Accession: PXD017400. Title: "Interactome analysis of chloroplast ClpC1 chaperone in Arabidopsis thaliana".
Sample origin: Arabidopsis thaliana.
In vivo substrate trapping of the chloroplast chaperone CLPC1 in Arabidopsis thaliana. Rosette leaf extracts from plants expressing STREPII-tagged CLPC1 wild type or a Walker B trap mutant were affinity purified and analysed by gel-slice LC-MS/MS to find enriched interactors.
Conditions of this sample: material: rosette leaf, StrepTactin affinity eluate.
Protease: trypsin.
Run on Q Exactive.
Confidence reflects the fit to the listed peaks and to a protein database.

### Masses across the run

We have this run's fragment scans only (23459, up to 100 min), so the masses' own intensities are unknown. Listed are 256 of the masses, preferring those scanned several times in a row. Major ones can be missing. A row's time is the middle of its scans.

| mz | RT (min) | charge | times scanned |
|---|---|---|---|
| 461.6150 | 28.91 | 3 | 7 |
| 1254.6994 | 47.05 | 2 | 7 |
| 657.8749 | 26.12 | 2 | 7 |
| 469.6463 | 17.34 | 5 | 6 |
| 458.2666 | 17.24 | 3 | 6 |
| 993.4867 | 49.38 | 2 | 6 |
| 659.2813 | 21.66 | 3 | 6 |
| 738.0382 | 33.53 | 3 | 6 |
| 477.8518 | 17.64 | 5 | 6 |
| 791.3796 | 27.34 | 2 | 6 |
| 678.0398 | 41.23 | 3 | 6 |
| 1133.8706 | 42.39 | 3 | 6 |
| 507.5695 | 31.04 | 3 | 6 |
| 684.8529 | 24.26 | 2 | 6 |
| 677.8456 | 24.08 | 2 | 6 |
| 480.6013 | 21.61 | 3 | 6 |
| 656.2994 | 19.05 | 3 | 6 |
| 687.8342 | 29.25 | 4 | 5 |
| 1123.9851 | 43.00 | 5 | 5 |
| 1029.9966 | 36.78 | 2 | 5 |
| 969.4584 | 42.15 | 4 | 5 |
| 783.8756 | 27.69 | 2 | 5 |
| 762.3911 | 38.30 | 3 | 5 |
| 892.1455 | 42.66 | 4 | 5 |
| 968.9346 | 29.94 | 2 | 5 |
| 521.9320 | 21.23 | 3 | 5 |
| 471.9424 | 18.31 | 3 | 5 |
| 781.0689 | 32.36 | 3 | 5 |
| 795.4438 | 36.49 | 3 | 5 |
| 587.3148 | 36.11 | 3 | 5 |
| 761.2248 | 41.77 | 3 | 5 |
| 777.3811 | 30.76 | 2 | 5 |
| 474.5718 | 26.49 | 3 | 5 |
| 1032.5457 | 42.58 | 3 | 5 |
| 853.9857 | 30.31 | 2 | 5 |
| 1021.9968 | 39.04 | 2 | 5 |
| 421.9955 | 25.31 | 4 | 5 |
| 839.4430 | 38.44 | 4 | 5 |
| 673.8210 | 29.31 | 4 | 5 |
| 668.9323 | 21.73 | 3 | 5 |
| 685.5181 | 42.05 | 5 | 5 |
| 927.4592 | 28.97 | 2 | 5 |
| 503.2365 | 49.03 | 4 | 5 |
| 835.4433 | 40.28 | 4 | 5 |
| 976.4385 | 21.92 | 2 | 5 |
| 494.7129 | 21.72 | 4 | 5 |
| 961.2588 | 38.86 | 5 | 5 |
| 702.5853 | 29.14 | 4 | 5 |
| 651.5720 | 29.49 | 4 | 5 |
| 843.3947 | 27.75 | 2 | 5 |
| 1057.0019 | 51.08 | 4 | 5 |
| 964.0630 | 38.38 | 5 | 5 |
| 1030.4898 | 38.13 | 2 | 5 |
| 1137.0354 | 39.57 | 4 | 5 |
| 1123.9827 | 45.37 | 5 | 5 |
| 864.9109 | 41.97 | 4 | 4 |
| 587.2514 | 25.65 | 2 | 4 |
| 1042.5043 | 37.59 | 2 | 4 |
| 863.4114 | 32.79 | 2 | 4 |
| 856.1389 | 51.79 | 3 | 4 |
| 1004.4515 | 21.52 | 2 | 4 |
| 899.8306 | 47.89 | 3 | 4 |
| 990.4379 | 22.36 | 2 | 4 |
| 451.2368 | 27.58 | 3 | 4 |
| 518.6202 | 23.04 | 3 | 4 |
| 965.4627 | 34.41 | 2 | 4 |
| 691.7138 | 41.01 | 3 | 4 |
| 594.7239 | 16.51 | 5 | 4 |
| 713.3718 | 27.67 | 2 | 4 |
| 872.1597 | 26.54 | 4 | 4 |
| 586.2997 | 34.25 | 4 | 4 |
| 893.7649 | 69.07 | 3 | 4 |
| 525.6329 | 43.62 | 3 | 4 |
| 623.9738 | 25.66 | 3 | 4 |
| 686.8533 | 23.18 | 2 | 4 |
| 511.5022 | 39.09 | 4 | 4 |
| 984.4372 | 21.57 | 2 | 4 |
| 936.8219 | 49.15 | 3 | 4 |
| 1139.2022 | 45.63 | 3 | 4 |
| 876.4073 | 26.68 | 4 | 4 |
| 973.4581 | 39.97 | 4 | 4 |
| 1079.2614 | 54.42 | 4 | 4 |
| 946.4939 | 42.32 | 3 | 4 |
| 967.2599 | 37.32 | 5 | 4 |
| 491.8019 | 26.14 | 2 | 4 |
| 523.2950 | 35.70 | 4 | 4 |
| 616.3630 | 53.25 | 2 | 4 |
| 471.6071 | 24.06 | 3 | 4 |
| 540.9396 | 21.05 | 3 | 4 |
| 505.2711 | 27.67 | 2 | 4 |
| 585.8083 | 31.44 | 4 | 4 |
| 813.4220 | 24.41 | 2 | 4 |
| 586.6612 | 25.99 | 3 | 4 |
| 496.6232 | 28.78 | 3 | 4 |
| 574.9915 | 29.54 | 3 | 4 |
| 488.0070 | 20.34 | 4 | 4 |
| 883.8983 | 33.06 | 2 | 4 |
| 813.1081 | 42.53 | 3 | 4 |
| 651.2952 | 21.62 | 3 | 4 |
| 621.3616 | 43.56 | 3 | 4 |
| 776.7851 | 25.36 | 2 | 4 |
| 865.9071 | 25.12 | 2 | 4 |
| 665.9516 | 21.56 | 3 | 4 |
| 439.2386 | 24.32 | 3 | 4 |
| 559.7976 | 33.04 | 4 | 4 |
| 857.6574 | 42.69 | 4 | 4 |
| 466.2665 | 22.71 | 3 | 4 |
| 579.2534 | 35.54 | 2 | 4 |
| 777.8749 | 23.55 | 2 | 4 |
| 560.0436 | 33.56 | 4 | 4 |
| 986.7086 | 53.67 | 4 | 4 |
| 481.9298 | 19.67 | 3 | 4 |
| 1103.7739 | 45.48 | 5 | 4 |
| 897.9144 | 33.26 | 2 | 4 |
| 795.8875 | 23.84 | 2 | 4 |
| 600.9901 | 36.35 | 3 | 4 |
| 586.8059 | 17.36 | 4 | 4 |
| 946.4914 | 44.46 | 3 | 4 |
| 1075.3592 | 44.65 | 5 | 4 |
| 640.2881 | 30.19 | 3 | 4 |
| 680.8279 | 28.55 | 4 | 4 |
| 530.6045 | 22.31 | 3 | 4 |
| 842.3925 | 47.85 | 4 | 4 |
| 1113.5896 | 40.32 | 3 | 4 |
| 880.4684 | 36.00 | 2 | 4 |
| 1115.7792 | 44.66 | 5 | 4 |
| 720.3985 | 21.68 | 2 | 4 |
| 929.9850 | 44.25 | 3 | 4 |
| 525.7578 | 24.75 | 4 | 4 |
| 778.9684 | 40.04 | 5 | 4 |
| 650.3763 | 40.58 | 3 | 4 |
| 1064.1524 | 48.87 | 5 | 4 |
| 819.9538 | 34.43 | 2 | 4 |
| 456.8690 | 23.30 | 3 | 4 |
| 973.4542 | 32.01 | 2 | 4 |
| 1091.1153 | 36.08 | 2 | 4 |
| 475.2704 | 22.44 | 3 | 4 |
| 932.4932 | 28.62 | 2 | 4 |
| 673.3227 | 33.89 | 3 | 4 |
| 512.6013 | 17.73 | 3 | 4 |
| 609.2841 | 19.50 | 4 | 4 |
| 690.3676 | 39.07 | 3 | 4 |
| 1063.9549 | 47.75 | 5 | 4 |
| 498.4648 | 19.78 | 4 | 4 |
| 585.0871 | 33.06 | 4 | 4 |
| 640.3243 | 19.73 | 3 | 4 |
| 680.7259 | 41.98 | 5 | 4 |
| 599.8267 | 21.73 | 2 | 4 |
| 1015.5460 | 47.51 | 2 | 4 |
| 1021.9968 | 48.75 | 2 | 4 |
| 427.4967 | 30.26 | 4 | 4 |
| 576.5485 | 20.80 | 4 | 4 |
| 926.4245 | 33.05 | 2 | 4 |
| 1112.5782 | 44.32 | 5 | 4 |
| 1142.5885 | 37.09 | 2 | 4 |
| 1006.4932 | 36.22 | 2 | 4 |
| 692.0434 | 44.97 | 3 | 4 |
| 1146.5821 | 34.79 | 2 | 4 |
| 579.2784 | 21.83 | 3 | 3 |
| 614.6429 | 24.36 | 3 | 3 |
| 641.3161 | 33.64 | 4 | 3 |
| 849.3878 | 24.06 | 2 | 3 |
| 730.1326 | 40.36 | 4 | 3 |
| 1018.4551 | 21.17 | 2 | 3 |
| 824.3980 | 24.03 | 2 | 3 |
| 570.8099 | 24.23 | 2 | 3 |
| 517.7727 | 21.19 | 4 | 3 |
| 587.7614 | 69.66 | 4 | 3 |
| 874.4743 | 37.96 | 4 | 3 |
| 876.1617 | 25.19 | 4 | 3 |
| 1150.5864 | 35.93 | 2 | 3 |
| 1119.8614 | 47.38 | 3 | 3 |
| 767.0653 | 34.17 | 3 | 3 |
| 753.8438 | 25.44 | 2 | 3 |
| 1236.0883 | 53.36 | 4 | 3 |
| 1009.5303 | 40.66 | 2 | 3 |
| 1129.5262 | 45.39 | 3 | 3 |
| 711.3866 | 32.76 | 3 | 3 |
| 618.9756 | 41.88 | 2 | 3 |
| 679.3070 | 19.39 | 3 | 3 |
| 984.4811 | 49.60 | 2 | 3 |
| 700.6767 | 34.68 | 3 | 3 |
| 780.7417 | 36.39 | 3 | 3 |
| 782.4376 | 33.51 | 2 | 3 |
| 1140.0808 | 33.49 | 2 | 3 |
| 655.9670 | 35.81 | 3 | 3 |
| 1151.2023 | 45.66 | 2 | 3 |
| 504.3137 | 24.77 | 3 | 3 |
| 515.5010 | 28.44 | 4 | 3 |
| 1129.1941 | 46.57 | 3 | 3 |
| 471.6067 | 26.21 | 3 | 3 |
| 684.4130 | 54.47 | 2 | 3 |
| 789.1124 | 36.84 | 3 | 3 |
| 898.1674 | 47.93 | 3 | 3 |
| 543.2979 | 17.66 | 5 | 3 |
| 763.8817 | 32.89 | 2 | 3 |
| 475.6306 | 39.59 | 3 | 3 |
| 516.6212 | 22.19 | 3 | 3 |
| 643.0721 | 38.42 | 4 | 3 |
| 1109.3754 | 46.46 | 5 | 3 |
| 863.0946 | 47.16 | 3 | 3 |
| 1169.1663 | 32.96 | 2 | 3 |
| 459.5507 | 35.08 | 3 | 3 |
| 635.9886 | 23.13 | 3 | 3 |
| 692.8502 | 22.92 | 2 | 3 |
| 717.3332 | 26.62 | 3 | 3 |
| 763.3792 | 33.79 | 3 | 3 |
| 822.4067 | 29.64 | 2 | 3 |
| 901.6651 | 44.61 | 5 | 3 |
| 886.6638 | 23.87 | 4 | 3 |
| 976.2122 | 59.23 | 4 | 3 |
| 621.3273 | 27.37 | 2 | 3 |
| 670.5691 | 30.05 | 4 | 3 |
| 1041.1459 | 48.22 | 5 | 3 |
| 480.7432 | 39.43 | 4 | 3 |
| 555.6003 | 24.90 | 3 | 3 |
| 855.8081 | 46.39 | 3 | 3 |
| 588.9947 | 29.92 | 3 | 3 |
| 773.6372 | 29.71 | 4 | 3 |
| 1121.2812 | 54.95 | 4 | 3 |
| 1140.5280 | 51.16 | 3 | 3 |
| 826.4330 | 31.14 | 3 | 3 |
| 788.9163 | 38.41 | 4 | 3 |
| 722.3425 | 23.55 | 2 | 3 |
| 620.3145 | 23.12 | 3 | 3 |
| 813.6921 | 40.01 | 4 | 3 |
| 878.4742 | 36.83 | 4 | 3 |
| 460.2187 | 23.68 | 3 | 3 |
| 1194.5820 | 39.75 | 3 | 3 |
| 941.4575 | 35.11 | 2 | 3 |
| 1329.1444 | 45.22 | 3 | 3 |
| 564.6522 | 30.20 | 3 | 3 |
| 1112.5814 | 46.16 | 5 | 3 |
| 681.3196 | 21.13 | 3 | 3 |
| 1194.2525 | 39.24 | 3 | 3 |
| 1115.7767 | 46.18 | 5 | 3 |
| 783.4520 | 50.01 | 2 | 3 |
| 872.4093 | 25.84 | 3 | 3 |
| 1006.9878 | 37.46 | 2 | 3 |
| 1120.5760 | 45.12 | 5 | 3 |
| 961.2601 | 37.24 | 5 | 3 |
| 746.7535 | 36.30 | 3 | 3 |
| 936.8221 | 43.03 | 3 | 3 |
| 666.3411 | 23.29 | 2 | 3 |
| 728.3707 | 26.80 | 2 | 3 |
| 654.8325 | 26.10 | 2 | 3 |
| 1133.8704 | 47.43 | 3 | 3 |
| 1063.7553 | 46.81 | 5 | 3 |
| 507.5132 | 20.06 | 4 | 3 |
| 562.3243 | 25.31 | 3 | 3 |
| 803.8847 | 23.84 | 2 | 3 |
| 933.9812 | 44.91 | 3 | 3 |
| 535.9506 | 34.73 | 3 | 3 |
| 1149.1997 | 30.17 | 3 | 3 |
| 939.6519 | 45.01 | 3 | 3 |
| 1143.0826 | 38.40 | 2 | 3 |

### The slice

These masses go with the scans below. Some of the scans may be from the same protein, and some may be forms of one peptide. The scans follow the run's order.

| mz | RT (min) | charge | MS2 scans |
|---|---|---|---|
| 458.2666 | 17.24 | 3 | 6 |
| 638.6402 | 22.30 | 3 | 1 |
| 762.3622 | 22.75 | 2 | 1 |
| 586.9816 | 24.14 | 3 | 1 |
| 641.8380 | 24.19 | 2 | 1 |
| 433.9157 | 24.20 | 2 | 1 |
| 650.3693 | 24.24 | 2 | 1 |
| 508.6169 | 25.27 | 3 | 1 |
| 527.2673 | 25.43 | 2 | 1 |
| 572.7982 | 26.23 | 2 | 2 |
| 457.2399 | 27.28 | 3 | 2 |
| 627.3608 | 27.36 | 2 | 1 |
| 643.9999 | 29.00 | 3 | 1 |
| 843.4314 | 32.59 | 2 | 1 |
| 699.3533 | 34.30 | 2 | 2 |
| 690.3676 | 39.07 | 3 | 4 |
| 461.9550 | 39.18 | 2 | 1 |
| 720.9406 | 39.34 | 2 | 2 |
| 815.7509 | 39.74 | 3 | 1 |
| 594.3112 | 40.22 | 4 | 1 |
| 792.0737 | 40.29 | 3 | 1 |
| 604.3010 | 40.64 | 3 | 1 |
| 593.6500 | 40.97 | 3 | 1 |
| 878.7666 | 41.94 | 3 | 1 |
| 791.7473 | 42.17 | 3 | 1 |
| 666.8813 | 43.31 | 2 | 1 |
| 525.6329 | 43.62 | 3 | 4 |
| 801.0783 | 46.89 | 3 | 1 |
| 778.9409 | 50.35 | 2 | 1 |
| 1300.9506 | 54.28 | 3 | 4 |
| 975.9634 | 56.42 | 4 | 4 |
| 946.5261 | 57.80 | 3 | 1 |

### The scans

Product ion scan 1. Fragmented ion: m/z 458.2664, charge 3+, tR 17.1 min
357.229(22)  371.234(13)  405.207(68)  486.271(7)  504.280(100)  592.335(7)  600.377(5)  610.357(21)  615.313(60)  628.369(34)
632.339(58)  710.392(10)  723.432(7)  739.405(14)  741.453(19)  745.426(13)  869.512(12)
Potential peptides:
* KKEIELQVTER: 90%
Protein: Chaperone protein ClpC1, chloroplastic (CLPC1, Q9FI56)
Peak labels: b6++ 371.234 | y3 405.207 | y4-H2O 486.271 | y4 504.280 | a5 600.377 | b5-H2O 610.357 | y5-NH3 615.313 | b5 628.369 | y5 632.339 | b6 741.453 | y6 745.426 | b7 869.512

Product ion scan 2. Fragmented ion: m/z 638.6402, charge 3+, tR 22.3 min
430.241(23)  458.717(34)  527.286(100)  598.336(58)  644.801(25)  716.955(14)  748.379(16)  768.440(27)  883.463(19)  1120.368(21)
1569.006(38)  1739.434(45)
Potential peptides:
* HGSYDKLDDDGLAPPGTR: 90%
Protein: DNA-directed RNA polymerase II subunit 2 (NRPB2, P38420)
Peak labels: y4 430.241 | b8++ 458.717 | y5 527.286 | y6 598.336 | y8 768.440 | y9 883.463

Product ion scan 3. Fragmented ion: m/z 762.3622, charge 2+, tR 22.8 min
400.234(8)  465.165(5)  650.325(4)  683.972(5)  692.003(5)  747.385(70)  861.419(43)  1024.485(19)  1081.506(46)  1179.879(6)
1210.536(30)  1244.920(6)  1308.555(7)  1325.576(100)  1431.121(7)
Potential peptides:
* VVDEGYNPSYGARP: 99%
Protein: Chaperone protein ClpC1, chloroplastic (CLPC1, Q9FI56)
Peak labels: y4 400.234 | internal-DEGY 465.165 | y6 650.325 | y7 747.385 | y8 861.419 | y9 1024.485 | y10 1081.506 | y11 1210.536 | y12-NH3 1308.555 | y12 1325.576

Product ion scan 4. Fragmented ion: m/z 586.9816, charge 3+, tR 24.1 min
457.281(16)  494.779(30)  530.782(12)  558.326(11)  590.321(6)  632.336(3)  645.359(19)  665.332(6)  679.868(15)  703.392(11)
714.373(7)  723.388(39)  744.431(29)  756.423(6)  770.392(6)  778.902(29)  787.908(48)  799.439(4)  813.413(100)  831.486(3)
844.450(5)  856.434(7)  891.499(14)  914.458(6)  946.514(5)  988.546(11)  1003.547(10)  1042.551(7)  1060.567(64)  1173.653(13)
Potential peptides:
* ALESANLGGDKLNTIDK: 99%
Protein: 3-oxoacyl-[acyl-carrier-protein] synthase I, chloroplastic (KAS1, P52410)
Peak labels: internal-KLNT 457.281 | y10++ 530.782 | y5 590.321 | y13++ 679.868 | y6 703.392 | y14-H2O++ 714.373 | y14++ 723.388 | y15-H2O++ 778.902 | y15++ 787.908 | b9 813.413 | y7 831.486 | y16++ 844.450 | y8 946.514 | y9 1003.547 | y10-H2O 1042.551 | y10 1060.567 | y11 1173.653
Another precursor seems to contribute: VSPFVSPGVASK/2 at m/z 587.83, with y6 558.326 | y7 645.359 | y8 744.431 | y9 891.499 | y10 988.546

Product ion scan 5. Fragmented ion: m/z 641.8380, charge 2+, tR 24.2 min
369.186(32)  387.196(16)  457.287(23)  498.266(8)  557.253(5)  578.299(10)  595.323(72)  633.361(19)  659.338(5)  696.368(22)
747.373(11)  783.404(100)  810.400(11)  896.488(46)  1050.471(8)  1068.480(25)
Potential peptides:
* DASLISTPPPER: 90%
Protein: ATP-dependent DNA helicase At3g02060, chloroplastic (At3g02060, F4JFJ3)
Peak labels: y4 498.266 | y5-NH3 578.299 | y5 595.323 | y6 696.368 | y7 783.404 | y8 896.488

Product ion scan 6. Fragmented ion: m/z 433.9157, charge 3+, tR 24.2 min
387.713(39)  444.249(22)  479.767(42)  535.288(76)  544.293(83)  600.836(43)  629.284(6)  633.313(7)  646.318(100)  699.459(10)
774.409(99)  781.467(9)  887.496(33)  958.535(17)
Potential peptides:
* VIEAIKNELDR: 99%
Protein: ATP-dependent DNA helicase At3g02060, chloroplastic (At3g02060, F4JFJ3)
Peak labels: y6++ 387.713 | y7++ 444.249 | y8++ 479.767 | y9-H2O++ 535.288 | y9++ 544.293 | y10++ 600.836 | y5-NH3 629.284 | y5 646.318 | y6 774.409 | y7 887.496 | y8 958.535

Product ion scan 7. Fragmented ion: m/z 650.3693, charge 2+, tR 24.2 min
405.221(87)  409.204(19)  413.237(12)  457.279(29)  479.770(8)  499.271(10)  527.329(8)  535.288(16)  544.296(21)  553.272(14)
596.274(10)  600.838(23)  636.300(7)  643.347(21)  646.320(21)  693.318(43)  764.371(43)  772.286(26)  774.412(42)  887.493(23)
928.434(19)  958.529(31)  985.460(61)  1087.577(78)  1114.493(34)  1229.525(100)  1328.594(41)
The same neutral mass as scan 6, in a different charge state and at about the same time. Shared peaks include that scan's y5, y6, y7, y8, y8++, y9++ and y10++.
Potential peptides:
* VIEAIKNELDR: 99%
Protein: ATP-dependent DNA helicase At3g02060, chloroplastic (At3g02060, F4JFJ3)
Peak labels: b4 413.237 | y8++ 479.770 | y9-H2O++ 535.288 | y9++ 544.296 | y10++ 600.838 | y5 646.320 | y6 774.412 | y7 887.493 | y8 958.529 | y9 1087.577

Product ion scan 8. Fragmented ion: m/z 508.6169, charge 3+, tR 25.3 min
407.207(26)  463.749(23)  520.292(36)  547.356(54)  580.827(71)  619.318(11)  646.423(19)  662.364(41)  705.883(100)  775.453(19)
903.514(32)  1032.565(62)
Potential peptides:
* LSYKEQEVSLLSK: 99%
Protein: N-terminal acetyltransferase A complex auxiliary subunit NAA15 (NAA15, Q8VZM1)
Peak labels: y10++ 580.827 | y6 646.423 | y11++ 662.364 | y12++ 705.883 | y7 775.453 | y8 903.514 | y9 1032.565

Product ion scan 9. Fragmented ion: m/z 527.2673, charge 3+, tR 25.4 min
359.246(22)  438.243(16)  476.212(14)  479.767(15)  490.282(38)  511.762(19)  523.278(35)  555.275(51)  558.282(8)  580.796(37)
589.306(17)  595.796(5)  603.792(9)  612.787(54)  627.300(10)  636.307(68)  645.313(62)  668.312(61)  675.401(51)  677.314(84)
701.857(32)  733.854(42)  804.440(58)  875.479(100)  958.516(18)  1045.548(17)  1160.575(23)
Potential peptides:
* LLEDSM(+15.99)AEK(+57.02)MLAR: 75%
* another sequence or form: 25%
Protein: Chaperone protein ClpC1, chloroplastic (CLPC1, Q9FI56), if the peptide is right
Peak labels: y3 359.246 | y7++ 438.243 | y4 490.282 | y8++ 511.762 | y9-CH4SO++ 523.278 | y9++ 555.275 | b5 558.282 | y10-H2O++ 603.792 | y10++ 612.787 | y11-CH4SO++ 645.313 | y11-H2O++ 668.312 | y5 675.401 | y11++ 677.314 | y12-CH4SO++ 701.857 | y12++ 733.854 | y6 804.440 | y7 875.479 | y8-CH4SO 958.516 | y9-CH4SO 1045.548 | y10-CH4SO 1160.575

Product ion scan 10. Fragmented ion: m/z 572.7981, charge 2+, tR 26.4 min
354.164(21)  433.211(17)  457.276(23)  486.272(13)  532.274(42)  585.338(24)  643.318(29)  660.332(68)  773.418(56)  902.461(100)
Potential peptides:
* EIELQVT(+27.99)ER: 85%
* another sequence or form: 15%
Protein: Chaperone protein ClpC1, chloroplastic (CLPC1, Q9FI56) (or a close relative)
Peak labels: b3-H2O 354.164 | y4 532.274 | y5 660.332 | y6 773.418 | y7 902.461

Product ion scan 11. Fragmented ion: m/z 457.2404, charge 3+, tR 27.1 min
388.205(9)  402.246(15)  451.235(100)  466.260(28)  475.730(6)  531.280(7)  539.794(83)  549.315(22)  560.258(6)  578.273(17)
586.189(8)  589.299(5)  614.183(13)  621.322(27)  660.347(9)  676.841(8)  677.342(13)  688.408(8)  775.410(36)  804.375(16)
Potential peptides:
* QYFRPEFLNR: 99%
Protein: Chaperone protein ClpC1, chloroplastic (CLPC1, Q9FI56) (or a close relative)
Peak labels: y6++ 388.205 | y3 402.246 | precursor-H2O+++ 451.235 | y7++ 466.260 | b7-H2O++ 475.730 | y8-NH3++ 531.280 | y8++ 539.794 | y4 549.315 | b4-NH3 578.273 | b9-H2O++ 589.299 | y9++ 621.322 | y5-H2O 660.347 | y6 775.410 | b6-NH3 804.375

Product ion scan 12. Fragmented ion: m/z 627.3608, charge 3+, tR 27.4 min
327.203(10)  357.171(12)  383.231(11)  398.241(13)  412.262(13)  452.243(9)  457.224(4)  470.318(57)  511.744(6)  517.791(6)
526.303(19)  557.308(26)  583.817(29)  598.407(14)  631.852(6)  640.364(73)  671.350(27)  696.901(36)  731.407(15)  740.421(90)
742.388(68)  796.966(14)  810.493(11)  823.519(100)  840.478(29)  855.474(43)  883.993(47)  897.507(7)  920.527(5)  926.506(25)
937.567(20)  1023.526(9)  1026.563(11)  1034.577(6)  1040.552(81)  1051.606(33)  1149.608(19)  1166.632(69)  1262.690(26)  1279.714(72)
Potential peptides:
* ISSLSILDNNPQKPVVR: 99%
Protein: Alpha-glucan phosphorylase 2, cytosolic (PHS2, Q9SD76)
Peak labels: b4-H2O 383.231 | y7++ 412.262 | y9-NH3++ 517.791 | y9++ 526.303 | y10++ 583.817 | y5 598.407 | y11-NH3++ 631.852 | y11++ 640.364 | y12++ 696.901 | y13-H2O++ 731.407 | y13++ 740.421 | y14++ 796.966 | y7 823.519 | y15++ 840.478 | y16++ 883.993 | y8-NH3 920.527 | y8 937.567 | y9-NH3 1034.577 | y9 1051.606 | y10-NH3 1149.608 | y10 1166.632 | y11-NH3 1262.690 | y11 1279.714
Another precursor seems to contribute: VINALANPIDGR/2 at m/z 626.86, with b3 327.203 | b4 398.241 | y5 557.308 | y6 671.350 | y7 742.388 | y8 855.474 | y9 926.506 | y10 1040.552

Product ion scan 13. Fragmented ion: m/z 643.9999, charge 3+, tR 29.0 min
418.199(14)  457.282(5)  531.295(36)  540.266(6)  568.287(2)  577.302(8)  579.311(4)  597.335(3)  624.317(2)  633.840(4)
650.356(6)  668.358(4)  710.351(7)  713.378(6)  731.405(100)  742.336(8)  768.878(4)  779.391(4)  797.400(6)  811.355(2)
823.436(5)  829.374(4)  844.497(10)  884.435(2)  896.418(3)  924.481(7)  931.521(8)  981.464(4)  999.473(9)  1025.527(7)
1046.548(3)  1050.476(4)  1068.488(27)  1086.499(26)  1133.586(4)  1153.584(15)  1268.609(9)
Potential peptides:
* EKPELAESDSISLLNER: 99%
Protein: ATP-dependent DNA helicase At3g02060, chloroplastic (At3g02060, F4JFJ3)
Peak labels: y3 418.199 | y4 531.295 | internal-PELAE 540.266 | b5-H2O 579.311 | b5 597.335 | b6-H2O 650.356 | b6 668.358 | y6 731.405 | b7-H2O 779.391 | b7 797.400 | y7 844.497 | b8 884.435 | y8 931.521 | b9-H2O 981.464 | b9 999.473 | y9 1046.548 | b10-H2O 1068.488 | b10 1086.499 | y10 1133.586 | b12-H2O 1268.609

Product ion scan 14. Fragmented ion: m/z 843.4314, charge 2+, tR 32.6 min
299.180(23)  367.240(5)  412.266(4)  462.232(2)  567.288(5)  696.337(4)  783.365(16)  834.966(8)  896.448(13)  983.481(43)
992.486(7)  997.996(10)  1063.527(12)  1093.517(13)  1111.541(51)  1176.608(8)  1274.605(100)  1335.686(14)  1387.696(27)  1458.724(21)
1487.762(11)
Potential peptides:
* LNALYQSLSEQYTR: 99%
Protein: N-terminal acetyltransferase A complex auxiliary subunit NAA15 (NAA15, Q8VZM1)
Peak labels: internal-NALY 462.232 | y4 567.288 | y5 696.337 | y6 783.365 | y7 896.448 | y8 983.481 | y9 1111.541 | y10 1274.605 | y11 1387.696 | y12 1458.724

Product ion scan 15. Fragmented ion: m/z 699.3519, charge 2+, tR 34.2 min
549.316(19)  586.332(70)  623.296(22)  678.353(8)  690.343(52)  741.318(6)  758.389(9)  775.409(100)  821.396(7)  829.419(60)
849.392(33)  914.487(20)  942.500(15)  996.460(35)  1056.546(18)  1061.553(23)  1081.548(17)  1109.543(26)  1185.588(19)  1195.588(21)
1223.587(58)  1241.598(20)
Potential peptides:
* (+27.99)-QYFRPEFLNR: 85%
* another sequence or form: 15%
Protein: Chaperone protein ClpC1, chloroplastic (CLPC1, Q9FI56) (or a close relative)
Peak labels: y4 549.316 | b4 623.296 | y5 678.353 | precursor-H2O++ 690.343 | y6-NH3 758.389 | y6 775.409 | a6 821.396 | b6 849.392 | y7-NH3 914.487 | b7 996.460 | y8-NH3 1061.553 | a8 1081.548 | b8 1109.543 | a9 1195.588 | b9 1223.587

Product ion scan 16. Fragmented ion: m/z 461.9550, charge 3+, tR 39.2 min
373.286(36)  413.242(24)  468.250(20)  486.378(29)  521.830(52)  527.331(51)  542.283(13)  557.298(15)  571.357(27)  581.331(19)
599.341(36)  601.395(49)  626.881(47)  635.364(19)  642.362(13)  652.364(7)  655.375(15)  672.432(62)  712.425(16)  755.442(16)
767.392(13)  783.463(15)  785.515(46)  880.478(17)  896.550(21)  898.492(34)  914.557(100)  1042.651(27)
Potential peptides:
* LEVKEIADILLK: 99%
Protein: Chaperone protein ClpC1, chloroplastic (CLPC1, Q9FI56)
Peak labels: y3 373.286 | internal-IADI 413.242 | y9++ 521.830 | b5-H2O 581.331 | b5 599.341 | y5 601.395 | y11-H2O++ 626.881 | y6 672.432 | b6 712.425 | b7 783.463 | y7 785.515 | b8-H2O 880.478 | y8-H2O 896.550 | b8 898.492 | y8 914.557 | y9 1042.651

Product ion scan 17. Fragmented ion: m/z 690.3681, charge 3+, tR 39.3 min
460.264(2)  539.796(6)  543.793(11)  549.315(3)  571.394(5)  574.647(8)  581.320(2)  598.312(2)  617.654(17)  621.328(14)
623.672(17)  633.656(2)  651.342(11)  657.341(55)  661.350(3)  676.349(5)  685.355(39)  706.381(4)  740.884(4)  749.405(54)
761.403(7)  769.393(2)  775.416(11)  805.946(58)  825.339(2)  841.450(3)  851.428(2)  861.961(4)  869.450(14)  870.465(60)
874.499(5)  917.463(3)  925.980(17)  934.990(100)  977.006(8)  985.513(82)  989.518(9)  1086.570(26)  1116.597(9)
Compared with scan 11, the neutral mass is about 699.38 Da heavier. Recurring here: that scan's y4, y6, y8++ and y9++.
Potential peptides:
* VTEELKQYFRPEFLNR: 99%
Protein: Chaperone protein ClpC1, chloroplastic (CLPC1, Q9FI56) (or a close relative)
Peak labels: y8++ 539.796 | y4 549.315 | y9++ 621.328 | y15+++ 657.341 | y10-H2O++ 676.349 | y10++ 685.355 | y11-NH3++ 740.884 | y11++ 749.405 | y6 775.416 | y12++ 805.946 | y13-NH3++ 861.961 | y13++ 870.465 | y14-H2O++ 925.980 | y14++ 934.990 | y15-NH3++ 977.006 | y15++ 985.513

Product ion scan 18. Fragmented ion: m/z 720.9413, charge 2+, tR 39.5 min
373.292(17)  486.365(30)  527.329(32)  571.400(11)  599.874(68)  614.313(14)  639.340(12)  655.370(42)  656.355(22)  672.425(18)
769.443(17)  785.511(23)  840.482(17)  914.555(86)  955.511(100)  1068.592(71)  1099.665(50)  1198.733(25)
Against scan 16, this peptide measures about 57.02 Da heavier. The peaks in common include that scan's y6, y7 and y8. Moved by the same mass: scan 16's b5 to 656.355, b6 to 769.443, b7 to 840.482, b8 to 955.511, y9 to 1099.665.
Potential peptides:
* LEVK(+57.02)EIADILLK: 90%
Protein: Chaperone protein ClpC1, chloroplastic (CLPC1, Q9FI56)
Peak labels: y4 486.365 | y10++ 599.874 | b5-NH3 639.340 | b5 656.355 | y6 672.425 | b6 769.443 | y7 785.511 | b7 840.482 | y8 914.555 | b8 955.511 | b9 1068.592 | y9 1099.665 | y10 1198.733

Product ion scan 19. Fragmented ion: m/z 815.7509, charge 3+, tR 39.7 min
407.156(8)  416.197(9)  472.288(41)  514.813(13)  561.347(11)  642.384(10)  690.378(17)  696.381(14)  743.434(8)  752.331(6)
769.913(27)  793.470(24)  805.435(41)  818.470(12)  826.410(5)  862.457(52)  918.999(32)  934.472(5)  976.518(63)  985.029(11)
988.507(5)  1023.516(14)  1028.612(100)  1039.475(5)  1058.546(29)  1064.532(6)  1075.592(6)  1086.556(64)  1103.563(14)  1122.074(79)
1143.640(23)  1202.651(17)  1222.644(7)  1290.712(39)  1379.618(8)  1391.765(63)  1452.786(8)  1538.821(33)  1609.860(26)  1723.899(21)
Potential peptides:
* TTAGYDLNAFTFDPIKESIVSR: 99%
Protein: Thiamine thiazole synthase, chloroplastic (THI1, Q38814)
Peak labels: internal-AGYD 407.156 | y9++ 514.813 | y6 690.378 | y12++ 696.381 | y13++ 769.913 | y14++ 805.435 | y7 818.470 | y15++ 862.457 | y16++ 918.999 | y17++ 976.518 | y9 1028.612 | y19++ 1086.556 | y20++ 1122.074 | y10 1143.640 | y11 1290.712 | y12 1391.765 | y13 1538.821 | y14 1609.860 | y15 1723.899

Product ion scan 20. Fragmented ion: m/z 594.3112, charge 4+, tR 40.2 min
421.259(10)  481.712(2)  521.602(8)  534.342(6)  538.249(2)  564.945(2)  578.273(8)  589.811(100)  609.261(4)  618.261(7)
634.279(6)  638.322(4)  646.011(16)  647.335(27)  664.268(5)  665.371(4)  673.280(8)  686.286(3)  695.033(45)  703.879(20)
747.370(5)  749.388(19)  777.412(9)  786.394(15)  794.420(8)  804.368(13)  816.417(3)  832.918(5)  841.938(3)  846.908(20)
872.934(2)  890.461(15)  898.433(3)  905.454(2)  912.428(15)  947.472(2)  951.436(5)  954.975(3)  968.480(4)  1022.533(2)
Potential peptides:
* QYFRPEFLN(+0.98)RLDEMIVFR: 90%
Protein: Chaperone protein ClpC1, chloroplastic (CLPC1, Q9FI56) (or a close relative)
Peak labels: y3 421.259 | y4 534.342 | b4-NH3 578.273 | y10-H2O++ 638.322 | y15+++ 646.011 | y10++ 647.335 | y5 665.371 | y16+++ 695.033 | y11++ 703.879 | y17+++ 749.388 | y12++ 777.412 | y6 794.420 | b6-NH3 804.368 | y13-H2O++ 832.918 | y13++ 841.938 | b13-NH3++ 846.908 | y14++ 890.461 | b14-NH3++ 912.428 | b7-NH3 951.436 | b7 968.480 | y8 1022.533

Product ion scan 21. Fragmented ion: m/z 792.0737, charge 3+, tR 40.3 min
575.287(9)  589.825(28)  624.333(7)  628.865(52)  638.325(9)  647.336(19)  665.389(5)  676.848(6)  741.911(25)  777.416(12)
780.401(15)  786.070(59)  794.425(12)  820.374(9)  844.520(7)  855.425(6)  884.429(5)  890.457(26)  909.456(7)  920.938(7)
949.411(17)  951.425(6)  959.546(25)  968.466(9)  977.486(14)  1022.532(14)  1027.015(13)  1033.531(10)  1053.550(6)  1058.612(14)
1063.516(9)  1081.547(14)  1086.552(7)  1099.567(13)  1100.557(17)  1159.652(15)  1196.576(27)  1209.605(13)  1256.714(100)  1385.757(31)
The same neutral mass as scan 20, in a different charge state and at about the same time. Recurring here: that scan's b7, y6, y8, y10++, y12++ and y14++.
Potential peptides:
* QYFRPEFLN(+0.98)RLDEMIVFR: 99%
Protein: Chaperone protein ClpC1, chloroplastic (CLPC1, Q9FI56) (or a close relative)
Peak labels: y9++ 589.825 | y10-H2O++ 638.325 | y10++ 647.336 | y5 665.389 | b10++ 676.848 | y12++ 777.416 | precursor-H2O+++ 786.070 | y6 794.425 | b13++ 855.425 | y14++ 890.457 | y7 909.456 | b14++ 920.938 | b7-NH3 951.425 | b7 968.466 | b15++ 977.486 | y8 1022.532 | b16++ 1027.015 | y16-NH3++ 1033.531 | a8 1053.550 | b8 1081.547 | b17++ 1100.557 | b9 1196.576

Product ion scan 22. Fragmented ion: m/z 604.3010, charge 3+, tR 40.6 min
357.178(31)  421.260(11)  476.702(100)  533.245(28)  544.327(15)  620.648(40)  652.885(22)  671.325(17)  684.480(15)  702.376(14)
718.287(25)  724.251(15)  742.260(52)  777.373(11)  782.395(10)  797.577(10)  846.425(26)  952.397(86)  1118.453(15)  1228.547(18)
Potential peptides:
* LDQLIYIPLPDEDSR plus an aluminium ion in place of three protons (+23.958 Da), site not determined: 40%
* another sequence or form: 60%
Protein: Cell division control protein 48 homolog A (CDC48A, P54609) (or a close relative), if the peptide is right
Peak labels: b3 357.178 | y8++ 476.702 | y9++ 533.245 | y11++ 671.325 | y6-H2O 724.251 | y6 742.260 | y8 952.397 | y10 1228.547

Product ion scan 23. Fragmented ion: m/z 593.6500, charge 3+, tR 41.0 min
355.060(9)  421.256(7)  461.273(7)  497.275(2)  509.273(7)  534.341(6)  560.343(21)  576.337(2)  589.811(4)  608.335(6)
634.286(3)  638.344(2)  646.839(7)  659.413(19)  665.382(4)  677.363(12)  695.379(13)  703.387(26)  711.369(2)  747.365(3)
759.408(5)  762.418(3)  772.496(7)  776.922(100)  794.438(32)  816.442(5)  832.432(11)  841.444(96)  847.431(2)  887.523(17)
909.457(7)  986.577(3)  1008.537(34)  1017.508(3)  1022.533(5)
Against scan 21, the neutral mass is about 595.27 Da lighter. Shared peaks include scan 21's y5, y6, y7, y8 and y9++.
Potential peptides:
* PEFLNRLDEMIVFR: 99%
Protein: Chaperone protein ClpC1, chloroplastic (CLPC1, Q9FI56) (or a close relative)
Peak labels: y3 421.256 | y4 534.341 | y9++ 589.811 | y10++ 646.839 | y5 665.382 | y11++ 703.387 | y12++ 776.922 | y6 794.438 | y13-H2O++ 832.432 | y13++ 841.444 | y7 909.457 | y8 1022.533

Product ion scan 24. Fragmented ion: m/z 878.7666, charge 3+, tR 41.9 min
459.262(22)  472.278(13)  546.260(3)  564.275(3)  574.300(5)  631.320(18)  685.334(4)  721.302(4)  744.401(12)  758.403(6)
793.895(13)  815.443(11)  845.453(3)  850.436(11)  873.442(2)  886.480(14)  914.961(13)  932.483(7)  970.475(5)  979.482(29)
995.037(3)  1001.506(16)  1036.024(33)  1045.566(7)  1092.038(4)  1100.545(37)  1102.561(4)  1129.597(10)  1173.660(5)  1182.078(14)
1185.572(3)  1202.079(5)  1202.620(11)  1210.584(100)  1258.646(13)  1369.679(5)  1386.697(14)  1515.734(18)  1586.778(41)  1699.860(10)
Potential peptides:
* TLGYELEEIAEQEKDAALGN(+0.98)GGLGR: 90%
Protein: Alpha-glucan phosphorylase 2, cytosolic (PHS2, Q9SD76)
Peak labels: y5 459.262 | b5-H2O 546.260 | b5 564.275 | y6 574.300 | y7 631.320 | y14-NH3++ 685.334 | y8 744.401 | y16++ 793.895 | y9 815.443 | y17++ 850.436 | y10 886.480 | y18++ 914.961 | y19-H2O++ 970.475 | y19++ 979.482 | y11 1001.506 | y20++ 1036.024 | y21-NH3++ 1092.038 | y21++ 1100.545 | y12 1129.597 | y22++ 1182.078 | b23++ 1202.079 | y23++ 1210.584 | y13 1258.646 | y14-NH3 1369.679 | y14 1386.697 | y15 1515.734 | y16 1586.778 | y17 1699.860

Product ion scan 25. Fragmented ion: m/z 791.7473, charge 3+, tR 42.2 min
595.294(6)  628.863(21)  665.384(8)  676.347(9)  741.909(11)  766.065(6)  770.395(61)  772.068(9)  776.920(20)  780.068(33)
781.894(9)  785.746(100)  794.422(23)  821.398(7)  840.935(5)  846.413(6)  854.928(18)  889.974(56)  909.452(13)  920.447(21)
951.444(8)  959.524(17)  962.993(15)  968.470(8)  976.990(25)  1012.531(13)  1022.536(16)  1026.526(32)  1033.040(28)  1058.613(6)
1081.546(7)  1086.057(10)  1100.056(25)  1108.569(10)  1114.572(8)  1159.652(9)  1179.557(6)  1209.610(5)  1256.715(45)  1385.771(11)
Relative to scan 21, this peptide measures about 0.98 Da lighter. Shared peaks include scan 21's b7, b8, y5, y6, y7 and y8. Moved by the same mass, divided by the ion's charge: that scan's b10++ to 676.347, b13++ to 854.928, b14++ to 920.447, b15++ to 976.990, b16++ to 1026.526.
Potential peptides:
* QYFRPEFLNRLDEMIVFR: 99%
Protein: Chaperone protein ClpC1, chloroplastic (CLPC1, Q9FI56) (or a close relative)
Peak labels: b4 595.294 | y5 665.384 | b10++ 676.347 | y12++ 776.920 | b12-NH3++ 781.894 | precursor-H2O+++ 785.746 | y6 794.422 | b6 821.398 | b13-NH3++ 846.413 | b13++ 854.928 | y14++ 889.974 | y7 909.452 | b14++ 920.447 | b7-NH3 951.444 | b7 968.470 | b15++ 976.990 | y8 1022.536 | b16++ 1026.526 | y16-NH3++ 1033.040 | b8 1081.546 | b17++ 1100.056 | y17-NH3++ 1114.572
Another precursor seems to contribute: VPEPTVDETIQILK/2 at m/z 791.44, with y9 1058.613 | y10 1159.652 | b11 1209.610 | y11 1256.715

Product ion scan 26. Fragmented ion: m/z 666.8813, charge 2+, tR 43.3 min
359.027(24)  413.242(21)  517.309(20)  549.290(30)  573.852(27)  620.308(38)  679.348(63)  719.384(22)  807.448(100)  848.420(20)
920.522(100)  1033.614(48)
Potential peptides:
* ADILLKEVFER: 99%
Protein: Chaperone protein ClpC1, chloroplastic (CLPC1, Q9FI56)
Peak labels: b4 413.242 | y8++ 517.309 | y9++ 573.852 | y5 679.348 | y6 807.448 | y7 920.522 | y8 1033.614

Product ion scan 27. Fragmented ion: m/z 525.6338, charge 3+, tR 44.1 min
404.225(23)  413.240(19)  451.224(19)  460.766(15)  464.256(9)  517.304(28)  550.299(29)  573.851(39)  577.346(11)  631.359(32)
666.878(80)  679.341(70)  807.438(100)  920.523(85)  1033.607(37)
Relative to scan 26, this peptide measures about 242.13 Da heavier. Recurring here: that scan's y5, y6, y7, y8, y8++ and y9++.
Potential peptides:
* EIADILLKEVFER: 99%
Protein: Chaperone protein ClpC1, chloroplastic (CLPC1, Q9FI56)
Peak labels: y6++ 404.225 | internal-IADI 413.240 | y3 451.224 | y7++ 460.766 | y8++ 517.304 | y4 550.299 | y9++ 573.851 | y10++ 631.359 | y11++ 666.878 | y5 679.341 | y6 807.438 | y7 920.523 | y8 1033.607

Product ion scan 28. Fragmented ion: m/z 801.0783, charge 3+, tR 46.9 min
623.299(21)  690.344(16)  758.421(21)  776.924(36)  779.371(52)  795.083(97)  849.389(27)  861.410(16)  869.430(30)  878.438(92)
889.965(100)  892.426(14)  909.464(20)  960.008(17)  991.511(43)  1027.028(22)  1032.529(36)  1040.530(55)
Potential peptides:
* (+27.99)-QYFRPEFLNRLDEMIVFR: 35%
* another sequence or form: 65%
Protein: Chaperone protein ClpC1, chloroplastic (CLPC1, Q9FI56) (or a close relative), if the peptide is right
Peak labels: b4 623.299 | b10++ 690.344 | y12++ 776.924 | precursor-H2O+++ 795.083 | b6 849.389 | y14++ 889.965 | y7-NH3 892.426 | y7 909.464 | y16-H2O++ 1032.529 | b16++ 1040.530

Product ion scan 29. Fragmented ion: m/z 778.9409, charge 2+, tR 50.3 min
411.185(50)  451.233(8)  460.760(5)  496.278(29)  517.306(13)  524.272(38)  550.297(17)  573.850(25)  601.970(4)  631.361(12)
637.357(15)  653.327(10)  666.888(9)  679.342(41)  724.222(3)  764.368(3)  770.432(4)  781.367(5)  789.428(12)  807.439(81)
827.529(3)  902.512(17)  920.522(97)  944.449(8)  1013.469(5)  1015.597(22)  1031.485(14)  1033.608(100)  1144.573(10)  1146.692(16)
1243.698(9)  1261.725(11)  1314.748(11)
Potential peptides: not identified

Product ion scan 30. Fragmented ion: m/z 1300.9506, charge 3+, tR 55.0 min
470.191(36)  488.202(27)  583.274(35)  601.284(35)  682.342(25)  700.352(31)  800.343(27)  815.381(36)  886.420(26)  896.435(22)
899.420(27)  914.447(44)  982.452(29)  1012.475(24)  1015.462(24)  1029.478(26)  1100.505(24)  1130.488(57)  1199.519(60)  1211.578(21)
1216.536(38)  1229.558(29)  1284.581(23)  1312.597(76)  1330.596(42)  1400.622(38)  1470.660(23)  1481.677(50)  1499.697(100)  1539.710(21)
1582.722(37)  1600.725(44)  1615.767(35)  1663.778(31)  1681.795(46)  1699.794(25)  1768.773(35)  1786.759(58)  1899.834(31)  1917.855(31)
Potential peptides:
* EGDSVIVDVDAEGNVTVLNGGSGTPTTSLEEQEDSLPVA: 90%
Protein: Chaperone protein ClpC1, chloroplastic (CLPC1, Q9FI56)
Peak labels: b5-H2O 470.191 | b5 488.202 | b6-H2O 583.274 | b6 601.284 | b7-H2O 682.342 | b7 700.352 | b8 815.381 | b9-H2O 896.435 | b9 914.447 | b10 1029.478 | b11 1100.505 | y11-H2O 1211.578 | b12 1229.558 | b14 1400.622 | b15-H2O 1481.677 | b15 1499.697 | b16-H2O 1582.722 | b16 1600.725 | y15 1615.767 | b17-H2O 1681.795 | b17 1699.794 | y19 1917.855

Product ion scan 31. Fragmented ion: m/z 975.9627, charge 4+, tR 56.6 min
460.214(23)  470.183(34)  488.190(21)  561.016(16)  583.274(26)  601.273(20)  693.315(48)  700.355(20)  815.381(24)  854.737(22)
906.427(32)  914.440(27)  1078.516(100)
Same neutral mass as scan 30, in a different charge state, but 2 min later. Shared peaks include scan 30's b5, b6, b7, b8 and b9.
Potential peptides:
* EGDSVIVDVDAEGNVTVLNGGSGTPTTSLEEQEDSLPVA: 60%
* another sequence or form: 40%
Protein: Chaperone protein ClpC1, chloroplastic (CLPC1, Q9FI56), if the peptide is right
Peak labels: b5-H2O 470.183 | b5 488.190 | b6-H2O 583.274 | b6 601.273 | b7 700.355 | b8 815.381 | b9 914.440

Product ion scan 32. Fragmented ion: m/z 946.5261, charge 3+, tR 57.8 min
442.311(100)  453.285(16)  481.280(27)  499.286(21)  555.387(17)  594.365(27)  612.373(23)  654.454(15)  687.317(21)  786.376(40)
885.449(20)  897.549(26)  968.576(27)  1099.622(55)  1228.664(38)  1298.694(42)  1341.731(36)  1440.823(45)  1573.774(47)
Potential peptides:
* GSLAGLLPFADANAVVLEMANEVLPVVK: 90%
Protein: AT5G66420 protein (At5g66420, Q9FJZ7)
Peak labels: y4 442.311 | b6-H2O 481.280 | b6 499.286 | y5 555.387 | b7-H2O 594.365 | b7 612.373 | y6 654.454 | y8 897.549 | y9 968.576 | y10 1099.622 | y11 1228.664 | b14 1298.694 | y12 1341.731 | y13 1440.823

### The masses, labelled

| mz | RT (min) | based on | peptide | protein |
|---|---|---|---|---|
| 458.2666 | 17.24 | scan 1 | KKEIELQVTER | CLPC1 |
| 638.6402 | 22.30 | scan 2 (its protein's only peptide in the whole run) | HGSYDKLDDDGLAPPGTR | NRPB2 (rests on one peptide) |
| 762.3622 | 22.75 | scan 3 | VVDEGYNPSYGARP | CLPC1 |
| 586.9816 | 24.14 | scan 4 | ALESANLGGDKLNTIDK | KAS1 |
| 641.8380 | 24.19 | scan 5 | DASLISTPPPER | At3g02060 |
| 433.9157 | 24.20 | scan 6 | VIEAIKNELDR | At3g02060 |
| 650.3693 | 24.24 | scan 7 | VIEAIKNELDR | At3g02060 |
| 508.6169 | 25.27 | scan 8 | LSYKEQEVSLLSK | NAA15 |
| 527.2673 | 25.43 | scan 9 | LLEDSM(+15.99)AEK(+57.02)MLAR (uncertain) | CLPC1, if the peptide is right |
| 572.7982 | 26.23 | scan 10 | EIELQVT(+27.99)ER | CLPC1 (or a close relative) |
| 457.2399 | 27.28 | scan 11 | QYFRPEFLNR | CLPC1 (or a close relative) |
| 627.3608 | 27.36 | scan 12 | ISSLSILDNNPQKPVVR | PHS2 |
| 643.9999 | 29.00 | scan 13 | EKPELAESDSISLLNER | At3g02060 |
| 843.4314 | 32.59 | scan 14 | LNALYQSLSEQYTR | NAA15 |
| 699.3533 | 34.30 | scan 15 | (+27.99)-QYFRPEFLNR | CLPC1 (or a close relative) |
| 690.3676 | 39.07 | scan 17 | VTEELKQYFRPEFLNR | CLPC1 (or a close relative) |
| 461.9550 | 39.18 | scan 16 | LEVKEIADILLK | CLPC1 |
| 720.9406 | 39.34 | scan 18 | LEVK(+57.02)EIADILLK | CLPC1 |
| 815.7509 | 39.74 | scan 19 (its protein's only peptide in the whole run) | TTAGYDLNAFTFDPIKESIVSR | THI1 (rests on one peptide) |
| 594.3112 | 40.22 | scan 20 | QYFRPEFLN(+0.98)RLDEMIVFR | CLPC1 (or a close relative) |
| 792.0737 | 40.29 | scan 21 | QYFRPEFLN(+0.98)RLDEMIVFR | CLPC1 (or a close relative) |
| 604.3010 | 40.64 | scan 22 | LDQLIYIPLPDEDSR with an aluminium ion in place of three protons (+23.958 Da); the site is not settled (only a guess) | CDC48A (or a close relative), if the peptide is right |
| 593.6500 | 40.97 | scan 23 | PEFLNRLDEMIVFR | CLPC1 (or a close relative) |
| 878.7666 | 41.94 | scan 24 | TLGYELEEIAEQEKDAALGN(+0.98)GGLGR | PHS2 |
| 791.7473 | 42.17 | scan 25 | QYFRPEFLNRLDEMIVFR | CLPC1 (or a close relative) |
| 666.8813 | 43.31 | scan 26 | ADILLKEVFER | CLPC1 |
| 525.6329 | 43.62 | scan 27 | EIADILLKEVFER | CLPC1 |
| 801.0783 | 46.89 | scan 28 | (+27.99)-QYFRPEFLNRLDEMIVFR (only a guess) | CLPC1 (or a close relative), if the peptide is right |
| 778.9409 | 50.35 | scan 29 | unlabelled | - |
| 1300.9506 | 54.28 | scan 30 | EGDSVIVDVDAEGNVTVLNGGSGTPTTSLEEQEDSLPVA | CLPC1 |
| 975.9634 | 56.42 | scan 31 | EGDSVIVDVDAEGNVTVLNGGSGTPTTSLEEQEDSLPVA (uncertain) | CLPC1, if the peptide is right |
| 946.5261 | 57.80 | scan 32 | GSLAGLLPFADANAVVLEMANEVLPVVK | AT5G66420 protein (Q9FJZ7) |

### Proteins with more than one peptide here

- Scans 1, 3, 10, 11, 15, 16, 17, 18, 20, 21, 23, 25, 26, 27 and 30: 11 peptides of Chaperone protein ClpC1, chloroplastic (CLPC1, Q9FI56). These scans cover residues 792-815, 820-836, 839-849, 854-867 and 891-929 of its 929 residues. 5 of the peptides could also come from a close relative. Scans 9, 28 and 31 may belong here too.
- Scans 5, 6, 7 and 13: 3 peptides of ATP-dependent DNA helicase At3g02060, chloroplastic (At3g02060, F4JFJ3). These scans cover residues 64-80, 443-454 and 469-479 of its 823 residues.
- Scans 8 and 14: 2 peptides of N-terminal acetyltransferase A complex auxiliary subunit NAA15 (NAA15, Q8VZM1). These scans cover residues 223-235 and 284-297 of its 897 residues.
- Scans 12 and 24: 2 peptides of Alpha-glucan phosphorylase 2, cytosolic (PHS2, Q9SD76). These scans cover residues 117-141 and 427-443 of its 841 residues.